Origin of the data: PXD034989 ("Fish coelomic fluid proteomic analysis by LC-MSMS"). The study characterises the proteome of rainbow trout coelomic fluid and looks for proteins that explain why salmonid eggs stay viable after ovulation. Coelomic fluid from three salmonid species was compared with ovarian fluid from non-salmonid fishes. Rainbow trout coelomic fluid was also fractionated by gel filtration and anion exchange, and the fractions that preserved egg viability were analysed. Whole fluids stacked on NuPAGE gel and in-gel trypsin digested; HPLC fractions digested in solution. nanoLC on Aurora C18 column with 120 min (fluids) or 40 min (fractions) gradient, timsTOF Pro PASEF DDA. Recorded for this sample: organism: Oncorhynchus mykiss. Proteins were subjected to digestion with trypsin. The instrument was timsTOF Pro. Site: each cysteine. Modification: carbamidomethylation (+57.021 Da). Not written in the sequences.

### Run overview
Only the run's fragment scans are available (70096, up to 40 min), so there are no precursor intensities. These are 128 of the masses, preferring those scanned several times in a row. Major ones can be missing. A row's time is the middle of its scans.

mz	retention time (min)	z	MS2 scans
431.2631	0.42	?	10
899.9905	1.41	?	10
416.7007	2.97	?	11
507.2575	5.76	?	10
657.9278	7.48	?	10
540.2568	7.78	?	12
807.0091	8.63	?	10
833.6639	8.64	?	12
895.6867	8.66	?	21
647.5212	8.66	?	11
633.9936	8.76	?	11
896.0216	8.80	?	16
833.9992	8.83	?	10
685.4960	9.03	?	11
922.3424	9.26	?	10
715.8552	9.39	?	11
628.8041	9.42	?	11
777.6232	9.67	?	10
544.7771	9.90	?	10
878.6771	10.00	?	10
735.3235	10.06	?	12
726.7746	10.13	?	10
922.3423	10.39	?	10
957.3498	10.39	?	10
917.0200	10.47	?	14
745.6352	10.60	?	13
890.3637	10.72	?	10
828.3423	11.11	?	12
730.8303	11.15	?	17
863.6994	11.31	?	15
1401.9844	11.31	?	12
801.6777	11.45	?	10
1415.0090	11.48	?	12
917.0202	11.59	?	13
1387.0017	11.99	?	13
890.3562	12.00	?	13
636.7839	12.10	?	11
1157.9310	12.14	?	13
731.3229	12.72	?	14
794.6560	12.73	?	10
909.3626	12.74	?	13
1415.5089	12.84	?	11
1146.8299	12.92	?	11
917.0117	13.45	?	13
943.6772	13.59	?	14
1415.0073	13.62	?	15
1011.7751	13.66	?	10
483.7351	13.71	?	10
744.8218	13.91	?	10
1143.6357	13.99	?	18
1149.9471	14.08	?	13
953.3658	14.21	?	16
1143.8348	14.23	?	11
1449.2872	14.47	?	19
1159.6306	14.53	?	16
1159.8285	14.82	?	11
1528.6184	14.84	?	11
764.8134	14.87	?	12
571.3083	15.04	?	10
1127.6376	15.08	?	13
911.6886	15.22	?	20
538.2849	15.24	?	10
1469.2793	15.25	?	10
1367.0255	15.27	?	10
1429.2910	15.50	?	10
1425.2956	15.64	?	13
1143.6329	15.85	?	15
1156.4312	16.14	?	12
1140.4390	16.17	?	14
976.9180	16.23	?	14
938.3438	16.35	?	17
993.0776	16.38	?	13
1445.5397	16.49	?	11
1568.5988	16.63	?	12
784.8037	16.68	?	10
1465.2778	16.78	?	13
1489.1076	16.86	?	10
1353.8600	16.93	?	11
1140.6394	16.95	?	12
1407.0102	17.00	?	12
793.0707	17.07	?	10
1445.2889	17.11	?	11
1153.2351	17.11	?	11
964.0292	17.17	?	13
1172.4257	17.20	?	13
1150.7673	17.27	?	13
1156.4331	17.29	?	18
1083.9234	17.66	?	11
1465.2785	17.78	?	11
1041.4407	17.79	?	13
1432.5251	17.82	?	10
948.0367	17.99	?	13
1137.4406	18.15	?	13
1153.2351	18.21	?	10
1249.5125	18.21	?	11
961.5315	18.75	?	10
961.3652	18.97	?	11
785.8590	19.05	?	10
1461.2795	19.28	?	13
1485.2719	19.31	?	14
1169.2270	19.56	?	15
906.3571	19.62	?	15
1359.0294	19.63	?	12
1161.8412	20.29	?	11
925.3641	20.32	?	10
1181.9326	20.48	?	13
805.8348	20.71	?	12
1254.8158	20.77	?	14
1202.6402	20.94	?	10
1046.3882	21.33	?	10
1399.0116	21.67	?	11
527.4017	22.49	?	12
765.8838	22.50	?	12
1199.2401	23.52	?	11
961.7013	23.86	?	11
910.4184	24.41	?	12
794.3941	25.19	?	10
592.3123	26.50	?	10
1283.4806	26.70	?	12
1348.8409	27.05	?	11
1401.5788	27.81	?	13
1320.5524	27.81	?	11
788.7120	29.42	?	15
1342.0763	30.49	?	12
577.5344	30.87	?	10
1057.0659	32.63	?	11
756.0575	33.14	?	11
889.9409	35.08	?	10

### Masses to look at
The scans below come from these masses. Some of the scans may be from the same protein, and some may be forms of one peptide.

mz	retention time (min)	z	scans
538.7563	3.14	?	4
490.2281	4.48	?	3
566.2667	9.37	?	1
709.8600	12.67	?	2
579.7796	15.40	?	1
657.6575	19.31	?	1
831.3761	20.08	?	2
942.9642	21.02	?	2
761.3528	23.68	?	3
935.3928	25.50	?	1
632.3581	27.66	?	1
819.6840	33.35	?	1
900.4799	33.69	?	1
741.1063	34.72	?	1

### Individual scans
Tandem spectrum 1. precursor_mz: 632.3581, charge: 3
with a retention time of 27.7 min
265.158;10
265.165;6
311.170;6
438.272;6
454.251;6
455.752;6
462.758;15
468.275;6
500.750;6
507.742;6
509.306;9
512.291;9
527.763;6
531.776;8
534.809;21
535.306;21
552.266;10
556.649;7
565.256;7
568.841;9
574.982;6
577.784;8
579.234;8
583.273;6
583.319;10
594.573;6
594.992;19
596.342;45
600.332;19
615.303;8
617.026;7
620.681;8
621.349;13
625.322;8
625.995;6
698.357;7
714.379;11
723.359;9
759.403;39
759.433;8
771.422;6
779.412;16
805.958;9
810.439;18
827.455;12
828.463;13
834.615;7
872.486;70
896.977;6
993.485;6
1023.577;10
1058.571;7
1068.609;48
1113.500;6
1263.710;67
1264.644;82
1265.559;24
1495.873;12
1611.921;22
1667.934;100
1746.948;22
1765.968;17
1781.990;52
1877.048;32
Assignment: LNGDTVKVPVLYSAKYK
Estimated probability: 0.99
From: Serpin peptidase inhibitor, clade G (C1 inhibitor), member 1 (serping1, A0A8C7PNL2, Oncorhynchus mykiss)
Marked peaks: 438.272 y3 | 454.251 b9-17(2+) | 462.758 b9(2+) | 509.306 y4 | 512.291 b10(2+) | 534.809 y9(2+) | 535.306 y9(2+) 13C | 556.649 y15(3+) | 568.841 b11(2+) | 583.273 b6-17 | 596.342 y5 | 759.403 y6 | 805.958 y14(2+) | 810.439 b8-17 | 827.455 b8 | 872.486 y7 | 1023.577 b10 | 1068.609 y9 | 1495.873 y13 | 1667.934 y15 | 1781.990 y16

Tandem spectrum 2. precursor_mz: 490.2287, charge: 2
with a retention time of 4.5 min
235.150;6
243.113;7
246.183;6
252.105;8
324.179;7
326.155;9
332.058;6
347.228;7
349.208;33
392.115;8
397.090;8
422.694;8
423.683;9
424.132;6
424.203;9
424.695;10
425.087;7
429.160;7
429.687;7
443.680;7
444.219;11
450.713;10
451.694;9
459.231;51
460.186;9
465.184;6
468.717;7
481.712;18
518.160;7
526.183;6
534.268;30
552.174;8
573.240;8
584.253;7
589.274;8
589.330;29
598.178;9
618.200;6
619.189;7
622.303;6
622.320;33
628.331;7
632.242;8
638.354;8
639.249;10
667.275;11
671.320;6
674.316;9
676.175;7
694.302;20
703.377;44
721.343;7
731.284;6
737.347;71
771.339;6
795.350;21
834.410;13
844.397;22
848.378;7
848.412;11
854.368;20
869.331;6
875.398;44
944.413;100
Assignment: NQDCLTTK
Estimated probability: 0.90
From: Si:ch1073-126c3.2 (A0A8C7UM10, Oncorhynchus mykiss)
Marked peaks: 243.113 b2 | 349.208 y3 | 424.203 y7-18(2+) | 424.695 y7-17(2+) | 481.712 p-17(2+) | 518.160 b4 | 622.320 y5 | 737.347 y6 | 848.378 y7-17

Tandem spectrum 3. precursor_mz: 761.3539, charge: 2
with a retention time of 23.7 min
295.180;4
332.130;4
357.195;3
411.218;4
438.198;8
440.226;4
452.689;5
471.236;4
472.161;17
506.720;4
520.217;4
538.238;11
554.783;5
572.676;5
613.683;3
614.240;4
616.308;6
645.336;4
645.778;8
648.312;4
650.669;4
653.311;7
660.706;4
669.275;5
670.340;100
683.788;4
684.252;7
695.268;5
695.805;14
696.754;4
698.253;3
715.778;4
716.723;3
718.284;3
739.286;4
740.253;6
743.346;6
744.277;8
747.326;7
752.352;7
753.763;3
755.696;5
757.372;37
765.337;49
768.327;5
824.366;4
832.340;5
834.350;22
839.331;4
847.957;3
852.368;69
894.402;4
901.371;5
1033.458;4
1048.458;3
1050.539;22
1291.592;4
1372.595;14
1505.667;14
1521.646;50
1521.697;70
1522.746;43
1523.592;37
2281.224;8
Assignment: SHSCPPVSPPQDTL
Estimated probability: 0.90
From: Vitamin K-dependent protein S (A0A8K9X8F7, Oncorhynchus mykiss)
Marked peaks: 438.198 int PPQD | 472.161 b4 | 653.311 y6-17 | 670.340 y6 | 695.805 b13(2+) | 747.326 b7-18 | 752.352 p-18(2+) | 757.372 y7 | 765.337 b7 | 824.366 a8 | 834.350 b8-18 | 852.368 b8 | 1050.539 y10 | 1372.595 b13-18 | 1521.697 p

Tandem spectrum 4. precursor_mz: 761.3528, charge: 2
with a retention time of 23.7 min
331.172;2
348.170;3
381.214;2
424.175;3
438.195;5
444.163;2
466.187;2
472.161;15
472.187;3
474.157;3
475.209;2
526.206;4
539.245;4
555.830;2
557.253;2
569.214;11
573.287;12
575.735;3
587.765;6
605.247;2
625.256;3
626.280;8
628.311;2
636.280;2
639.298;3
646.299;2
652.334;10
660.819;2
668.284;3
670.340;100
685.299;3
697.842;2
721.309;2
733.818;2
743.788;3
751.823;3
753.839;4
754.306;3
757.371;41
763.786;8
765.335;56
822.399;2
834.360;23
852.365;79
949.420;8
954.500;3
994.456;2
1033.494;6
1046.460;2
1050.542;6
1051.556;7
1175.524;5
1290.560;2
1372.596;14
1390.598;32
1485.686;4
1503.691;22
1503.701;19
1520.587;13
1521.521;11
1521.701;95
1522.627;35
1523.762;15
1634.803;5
Same precursor as scan 3 and at about the same time. Shared peaks include scan 3's b4, b7, b8, y6, y7 and y10.
Assignment: SHSCPPVSPPQDTL
Estimated probability: 0.99
From: Vitamin K-dependent protein S (A0A8K9X8F7, Oncorhynchus mykiss)
Marked peaks: 348.170 y3 | 381.214 int PPVS | 438.195 int PPQD | 444.163 a4 | 472.161 b4 | 475.209 b9(2+) | 539.245 int PPQDT | 569.214 b5 | 573.287 y5 | 587.765 b11(2+) | 636.280 b12-18(2+) | 652.334 y6-18 | 670.340 y6 | 757.371 y7 | 765.335 b7 | 834.360 b8-18 | 852.365 b8 | 949.420 b9 | 1046.460 b10 | 1050.542 y10 | 1372.596 b13-18 | 1390.598 b13 | 1521.701 p

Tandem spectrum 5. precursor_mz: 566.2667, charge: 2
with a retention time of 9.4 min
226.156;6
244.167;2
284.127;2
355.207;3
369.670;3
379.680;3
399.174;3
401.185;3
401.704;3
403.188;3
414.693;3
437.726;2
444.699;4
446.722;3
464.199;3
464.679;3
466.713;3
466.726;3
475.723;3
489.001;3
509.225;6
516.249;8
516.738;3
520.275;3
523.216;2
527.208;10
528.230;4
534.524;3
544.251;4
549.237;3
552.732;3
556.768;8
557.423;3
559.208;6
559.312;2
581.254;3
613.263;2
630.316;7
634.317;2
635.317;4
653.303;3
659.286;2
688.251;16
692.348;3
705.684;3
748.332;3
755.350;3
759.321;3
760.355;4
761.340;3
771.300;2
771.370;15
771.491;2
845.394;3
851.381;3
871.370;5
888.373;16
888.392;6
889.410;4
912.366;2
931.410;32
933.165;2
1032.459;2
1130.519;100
Assignment: TVCHNFEPK
Estimated probability: 0.99
From: Si:ch1073-126c3.2 (A0A8C7UM10, Oncorhynchus mykiss)
Marked peaks: 226.156 y2-18 | 244.167 y2 | 520.275 y4 | 634.317 y5 | 759.321 b6 | 771.370 y6 | 888.373 b7 | 931.410 y7

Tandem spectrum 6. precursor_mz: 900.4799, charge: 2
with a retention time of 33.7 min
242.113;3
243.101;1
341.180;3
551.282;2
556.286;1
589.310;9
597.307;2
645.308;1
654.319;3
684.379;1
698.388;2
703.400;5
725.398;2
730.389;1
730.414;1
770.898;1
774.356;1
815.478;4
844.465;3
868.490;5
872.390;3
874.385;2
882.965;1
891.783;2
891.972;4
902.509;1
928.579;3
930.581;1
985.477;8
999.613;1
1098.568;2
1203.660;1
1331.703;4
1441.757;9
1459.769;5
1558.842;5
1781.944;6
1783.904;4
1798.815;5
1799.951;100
Assignment: (ac)-AQVQQGM(ox)ALLISAFHK
Estimated probability: 0.99
From: Protein S100 (s10i, A0A8C7LS66, Oncorhynchus mykiss)
Marked peaks: 242.113 b2 | 341.180 b3 | 589.310 y5 | 597.307 b5 | 654.319 b6 | 684.379 y6-18 | 698.388 y13-64(2+) | 730.389 y13(2+) | 815.478 y7 | 872.390 b8 | 891.972 p-17(2+) | 928.579 y8 | 985.477 b9 | 999.613 y9 | 1098.568 b10 | 1203.660 y11 | 1331.703 y12 | 1441.757 y13-18 | 1459.769 y13 | 1558.842 y14 | 1799.951 p

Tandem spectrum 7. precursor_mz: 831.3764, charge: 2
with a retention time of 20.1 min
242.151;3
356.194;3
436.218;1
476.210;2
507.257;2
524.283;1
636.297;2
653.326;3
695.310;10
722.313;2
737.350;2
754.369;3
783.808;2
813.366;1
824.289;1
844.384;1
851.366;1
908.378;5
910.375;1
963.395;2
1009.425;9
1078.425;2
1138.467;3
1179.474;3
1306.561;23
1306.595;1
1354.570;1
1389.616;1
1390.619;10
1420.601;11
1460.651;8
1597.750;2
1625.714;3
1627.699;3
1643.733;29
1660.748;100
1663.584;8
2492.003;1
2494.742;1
Assignment: QLNPAETGEM(ox)VEGDR
Estimated probability: 0.99
From: Serpin peptidase inhibitor, clade G (C1 inhibitor), member 1 (serping1, A0A8C7PNL2, Oncorhynchus mykiss)
Marked peaks: 242.151 b2 | 356.194 b3 | 436.218 b4-17 | 476.210 y4 | 507.257 b5-17 | 524.283 b5 | 636.297 b6-17 | 653.326 b6 | 722.313 y6 | 737.350 b7-17 | 754.369 b7 | 844.384 y8-64 | 908.378 y8 | 1009.425 y9 | 1138.467 y10 | 1306.561 y12 | 1420.601 y13

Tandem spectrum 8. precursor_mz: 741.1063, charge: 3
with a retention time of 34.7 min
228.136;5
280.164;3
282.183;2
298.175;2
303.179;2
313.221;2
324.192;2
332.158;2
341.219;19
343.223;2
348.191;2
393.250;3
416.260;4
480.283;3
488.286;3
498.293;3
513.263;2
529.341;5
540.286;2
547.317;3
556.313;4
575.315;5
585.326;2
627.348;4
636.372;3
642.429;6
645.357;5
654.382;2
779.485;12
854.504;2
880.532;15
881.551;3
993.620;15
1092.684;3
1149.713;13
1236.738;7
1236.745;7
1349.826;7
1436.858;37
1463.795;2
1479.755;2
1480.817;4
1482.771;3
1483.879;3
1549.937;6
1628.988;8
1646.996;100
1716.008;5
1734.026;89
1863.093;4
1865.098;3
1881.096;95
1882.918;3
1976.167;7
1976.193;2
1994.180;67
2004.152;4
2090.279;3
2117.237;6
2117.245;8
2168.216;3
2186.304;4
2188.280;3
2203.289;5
Assignment: NLLFSPISISGVLTHLLLGAR
Estimated probability: 0.99
From: Serpin peptidase inhibitor, clade G (C1 inhibitor), member 1 (serping1, A0A8C7PNL2, Oncorhynchus mykiss)
Marked peaks: 228.136 b2 | 280.164 int SPI-18 | 298.175 int SPI | 303.179 y3 | 313.221 a3 | 324.192 b3-17 | 332.158 int FSP | 341.219 b3 | 348.191 int LFS | 416.260 y4 | 488.286 b4 | 498.293 int PISIS | 529.341 y5 | 575.315 b5 | 642.429 y6 | 779.485 y7 | 880.532 y8 | 993.620 y9 | 1092.684 y10 | 1149.713 y11 | 1236.745 y12 | 1349.826 y13 | 1436.858 y14 | 1549.937 y15 | 1628.988 y16-18 | 1646.996 y16 | 1716.008 y17-18 | 1734.026 y17 | 1863.093 y18-18 | 1881.096 y18 | 1976.167 b19 | 1994.180 y19

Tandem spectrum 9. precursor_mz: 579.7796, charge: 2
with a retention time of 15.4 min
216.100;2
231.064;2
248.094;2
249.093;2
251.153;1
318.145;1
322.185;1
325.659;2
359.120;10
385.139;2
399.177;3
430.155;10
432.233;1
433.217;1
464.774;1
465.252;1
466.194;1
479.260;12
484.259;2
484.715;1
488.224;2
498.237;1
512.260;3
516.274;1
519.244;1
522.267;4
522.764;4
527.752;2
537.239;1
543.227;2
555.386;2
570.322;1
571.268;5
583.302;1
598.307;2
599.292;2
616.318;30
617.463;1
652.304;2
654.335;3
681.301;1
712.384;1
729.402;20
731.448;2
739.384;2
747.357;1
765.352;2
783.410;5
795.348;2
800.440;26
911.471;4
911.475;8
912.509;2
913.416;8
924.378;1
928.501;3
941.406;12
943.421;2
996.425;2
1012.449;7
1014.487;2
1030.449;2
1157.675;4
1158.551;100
Assignment: DDQALHNFAK
Estimated probability: 0.99
From: Ferritin, heavy subunit (P49946, Salmo salar)
Marked peaks: 231.064 b2 | 322.185 int ALH | 359.120 b3 | 399.177 int HNF | 430.155 b4 | 479.260 y4 | 512.260 int LHNF | 522.267 y9(2+) | 522.764 y9(2+) 13C | 571.268 p-17(2+) | 599.292 y5-17 | 616.318 y5 | 712.384 y6-17 | 729.402 y6 | 783.410 y7-17 | 800.440 y7 | 911.475 y8-17 | 913.416 a8 | 924.378 b8-17 | 928.501 y8 | 941.406 b8 | 1012.449 b9 | 1158.551 p

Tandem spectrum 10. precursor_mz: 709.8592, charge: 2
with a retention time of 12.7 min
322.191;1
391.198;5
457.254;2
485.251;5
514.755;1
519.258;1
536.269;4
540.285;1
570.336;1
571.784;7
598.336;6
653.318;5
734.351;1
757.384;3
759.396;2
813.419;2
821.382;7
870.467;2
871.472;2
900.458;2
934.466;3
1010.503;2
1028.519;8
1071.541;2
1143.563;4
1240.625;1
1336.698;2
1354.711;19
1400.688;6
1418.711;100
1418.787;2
Assignment: LYAHLSQSQPM(ox)K
Estimated probability: 0.99
From: Serpin peptidase inhibitor, clade G (C1 inhibitor), member 1 (serping1, A0A8C7PNL2, Oncorhynchus mykiss)
Marked peaks: 391.198 y3 | 457.254 a4 | 485.251 b4 | 514.755 b9(2+) | 519.258 y4 | 536.269 y9(2+) | 571.784 y10(2+) | 598.336 b5 | 653.318 y11(2+) | 734.351 y6 | 757.384 y7-64 | 813.419 b7 | 821.382 y7 | 870.467 y8-64 | 900.458 b8 | 934.466 y8 | 1010.503 b9-18 | 1028.519 b9 | 1071.541 y9 | 1418.711 p

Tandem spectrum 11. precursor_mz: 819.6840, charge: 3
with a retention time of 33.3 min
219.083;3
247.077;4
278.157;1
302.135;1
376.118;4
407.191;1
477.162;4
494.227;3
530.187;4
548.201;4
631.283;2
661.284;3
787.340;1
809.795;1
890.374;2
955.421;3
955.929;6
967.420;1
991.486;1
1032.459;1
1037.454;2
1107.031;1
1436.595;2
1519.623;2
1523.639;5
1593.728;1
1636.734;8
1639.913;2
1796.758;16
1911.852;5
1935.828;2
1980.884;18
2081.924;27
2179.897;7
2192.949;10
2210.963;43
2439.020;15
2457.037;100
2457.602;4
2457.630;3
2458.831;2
Assignment: DMETALCLSHDFFCVHSEMK
Estimated probability: 0.99
From: Serpin peptidase inhibitor, clade G (C1 inhibitor), member 1 (serping1, A0A8C7PNL2, Oncorhynchus mykiss)
Marked peaks: 219.083 a2 | 247.077 b2 | 278.157 y2 | 302.135 int ETA | 376.118 b3 | 407.191 y3 | 477.162 b4 | 494.227 y4 | 530.187 b5-18 | 548.201 b5 | 631.283 y5 | 661.284 b6 | 890.374 y7 | 955.421 y15(2+) | 955.929 y15(2+) 13C | 1032.459 y17-18(2+) | 1037.454 y8 | 1436.595 y11 | 1523.639 y12 | 1636.734 y13 | 1796.758 y14 | 1980.884 y16 | 2081.924 y17 | 2179.897 b18 | 2192.949 y18-18 | 2210.963 y18 | 2457.037 p

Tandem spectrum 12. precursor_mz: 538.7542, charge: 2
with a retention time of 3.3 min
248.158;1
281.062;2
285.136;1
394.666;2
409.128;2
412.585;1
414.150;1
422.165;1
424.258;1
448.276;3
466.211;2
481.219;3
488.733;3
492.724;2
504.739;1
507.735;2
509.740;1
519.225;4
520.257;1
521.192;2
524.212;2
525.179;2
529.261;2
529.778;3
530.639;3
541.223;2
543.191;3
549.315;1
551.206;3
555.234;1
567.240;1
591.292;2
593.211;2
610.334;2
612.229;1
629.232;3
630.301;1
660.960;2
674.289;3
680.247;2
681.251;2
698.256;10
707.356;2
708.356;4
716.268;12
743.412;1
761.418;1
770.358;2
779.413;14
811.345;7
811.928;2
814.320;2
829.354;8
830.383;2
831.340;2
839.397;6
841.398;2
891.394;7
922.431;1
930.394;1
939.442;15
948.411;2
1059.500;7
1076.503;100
Assignment: HCETTSITK
Estimated probability: 0.99
From: Complement C3 (LOC110517348, A0A8C7PBV1, Oncorhynchus mykiss)
Marked peaks: 248.158 y2 | 409.128 b3-18 | 448.276 y4 | 629.232 b5 | 698.256 b6-18 | 716.268 b6 | 779.413 y7 | 811.345 b7-18 | 829.354 b7 | 930.394 b8 | 939.442 y8 | 1076.503 p

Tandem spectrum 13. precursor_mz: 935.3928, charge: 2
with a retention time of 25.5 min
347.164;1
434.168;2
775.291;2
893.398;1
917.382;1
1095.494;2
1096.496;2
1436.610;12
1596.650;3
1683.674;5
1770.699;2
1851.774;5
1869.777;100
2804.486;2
Assignment: VSSCPDETTCCLLGDR
Estimated probability: 0.90
From: Granulin b (A0A8C7PPC6, Oncorhynchus mykiss)
Marked peaks: 347.164 y3 | 434.168 b4 | 775.291 b7 | 893.398 y7 | 1095.494 y9 | 1096.496 y9 13C | 1436.610 y12 | 1596.650 y13 | 1683.674 y14 | 1770.699 y15 | 1869.777 p

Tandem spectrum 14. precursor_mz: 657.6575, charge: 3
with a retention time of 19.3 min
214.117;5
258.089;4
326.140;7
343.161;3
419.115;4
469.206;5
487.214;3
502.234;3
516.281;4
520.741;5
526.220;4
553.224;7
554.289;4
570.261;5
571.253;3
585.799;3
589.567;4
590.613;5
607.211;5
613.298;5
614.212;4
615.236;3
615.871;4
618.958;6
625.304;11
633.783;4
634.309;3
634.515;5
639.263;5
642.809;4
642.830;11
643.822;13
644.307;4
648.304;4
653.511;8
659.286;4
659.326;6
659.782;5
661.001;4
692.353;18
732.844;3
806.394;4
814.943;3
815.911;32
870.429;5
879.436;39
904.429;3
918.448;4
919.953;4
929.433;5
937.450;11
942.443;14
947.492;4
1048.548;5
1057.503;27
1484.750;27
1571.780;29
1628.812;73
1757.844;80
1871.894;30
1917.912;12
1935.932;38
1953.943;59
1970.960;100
Assignment: VNEGSTVNLPCERPPSSK
Estimated probability: 0.99
From: a variant or close relative of Serpin peptidase inhibitor, clade G (C1 inhibitor), member 1 (serping1, A0A8C7PNL2, Oncorhynchus mykiss)
Marked peaks: 214.117 b2 | 258.089 int PC | 326.140 b3-17 | 343.161 b3 | 469.206 b5-18 | 487.214 b5 | 520.741 y9-17(2+) | 585.799 y10(2+) | 634.309 y11-17(2+) | 642.830 y11(2+) | 692.353 y12(2+) | 806.394 y15-17(2+) | 870.429 y16-18(2+) | 879.436 y16(2+) | 904.429 b17-17(2+) | 942.443 y8-18 | 1057.503 y9 | 1484.750 y13 | 1571.780 y14 | 1628.812 y15 | 1757.844 y16 | 1871.894 y17 | 1970.960 p

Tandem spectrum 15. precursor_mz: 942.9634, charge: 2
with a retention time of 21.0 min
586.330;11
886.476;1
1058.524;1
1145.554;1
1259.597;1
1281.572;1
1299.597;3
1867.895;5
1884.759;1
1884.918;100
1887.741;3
Assignment: VGINNQNSGDSNVPSNLR
Estimated probability: 0.90
From: Vitamin K-dependent protein S (A0A8K9X8F7, Oncorhynchus mykiss)
Marked peaks: 586.330 y5 | 886.476 y8 | 1058.524 y10 | 1145.554 y11 | 1259.597 y12 | 1281.572 b13-18 | 1299.597 b13 | 1884.918 p

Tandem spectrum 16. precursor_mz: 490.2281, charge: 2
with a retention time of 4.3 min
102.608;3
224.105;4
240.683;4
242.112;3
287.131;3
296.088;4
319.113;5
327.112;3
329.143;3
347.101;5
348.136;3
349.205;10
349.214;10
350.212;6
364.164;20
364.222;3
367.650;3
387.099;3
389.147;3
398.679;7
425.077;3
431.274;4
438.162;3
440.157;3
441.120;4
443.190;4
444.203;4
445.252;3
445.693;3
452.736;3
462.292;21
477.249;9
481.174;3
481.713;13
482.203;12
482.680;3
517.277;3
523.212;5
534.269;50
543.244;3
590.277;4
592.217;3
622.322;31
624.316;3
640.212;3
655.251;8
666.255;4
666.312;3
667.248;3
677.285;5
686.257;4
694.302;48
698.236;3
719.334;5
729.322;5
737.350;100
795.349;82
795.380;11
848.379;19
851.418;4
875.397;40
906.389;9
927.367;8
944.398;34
Same precursor as scan 2 and at about the same time. Shared peaks include that scan's y3, y5 and y6.
Assignment: NQDCLTTK
Estimated probability: 0.95
From: Si:ch1073-126c3.2 (A0A8C7UM10, Oncorhynchus mykiss)
Marked peaks: 349.205 y3 | 389.147 int DCL | 462.292 y4 | 481.713 p-17(2+) | 622.322 y5 | 719.334 y6-18 | 737.350 y6 | 848.379 y7-17
Apparently also in the isolation window: GQTCGLCGK (2+), giving 364.164 y3 | 477.249 y4 | 534.269 y5 | 694.302 y6 | 795.349 y7

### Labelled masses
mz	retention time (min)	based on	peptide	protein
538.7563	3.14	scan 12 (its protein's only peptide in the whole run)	HCETTSITK	Complement C3 (A0A8C7PBV1) (rests on one peptide)
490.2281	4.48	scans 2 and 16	NQDCLTTK	Si:ch1073-126c3.2 (A0A8C7UM10)
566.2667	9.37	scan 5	TVCHNFEPK	Si:ch1073-126c3.2 (A0A8C7UM10)
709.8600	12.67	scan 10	LYAHLSQSQPM(ox)K	serping1
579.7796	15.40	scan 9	DDQALHNFAK	Ferritin, heavy subunit (P49946)
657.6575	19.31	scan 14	VNEGSTVNLPCERPPSSK	a variant or close relative of serping1
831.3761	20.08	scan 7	QLNPAETGEM(ox)VEGDR	serping1
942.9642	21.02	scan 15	VGINNQNSGDSNVPSNLR	Vitamin K-dependent protein S (A0A8K9X8F7)
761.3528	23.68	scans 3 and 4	SHSCPPVSPPQDTL	Vitamin K-dependent protein S (A0A8K9X8F7)
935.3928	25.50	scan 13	VSSCPDETTCCLLGDR	Granulin b (A0A8C7PPC6)
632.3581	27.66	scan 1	LNGDTVKVPVLYSAKYK	serping1
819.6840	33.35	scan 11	DMETALCLSHDFFCVHSEMK	serping1
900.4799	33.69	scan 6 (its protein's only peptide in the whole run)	(ac)-AQVQQGM(ox)ALLISAFHK	s10i (rests on one peptide)
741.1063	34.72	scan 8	NLLFSPISISGVLTHLLLGAR	serping1

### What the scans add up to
- Scans 1, 7, 8, 10, 11 and 14: 6 peptides of Serpin peptidase inhibitor, clade G (C1 inhibitor), member 1 (serping1, A0A8C7PNL2, Oncorhynchus mykiss) or of its close relatives.
- Scans 2, 5 and 16: 2 peptides of Si:ch1073-126c3.2 (A0A8C7UM10, Oncorhynchus mykiss). These scans cover residues 92-100 and 185-192 of its 224 residues.
- Scans 3, 4 and 15: 2 peptides of Vitamin K-dependent protein S (A0A8K9X8F7, Oncorhynchus mykiss). These scans cover residues 96-113 and 660-673 of its 673 residues.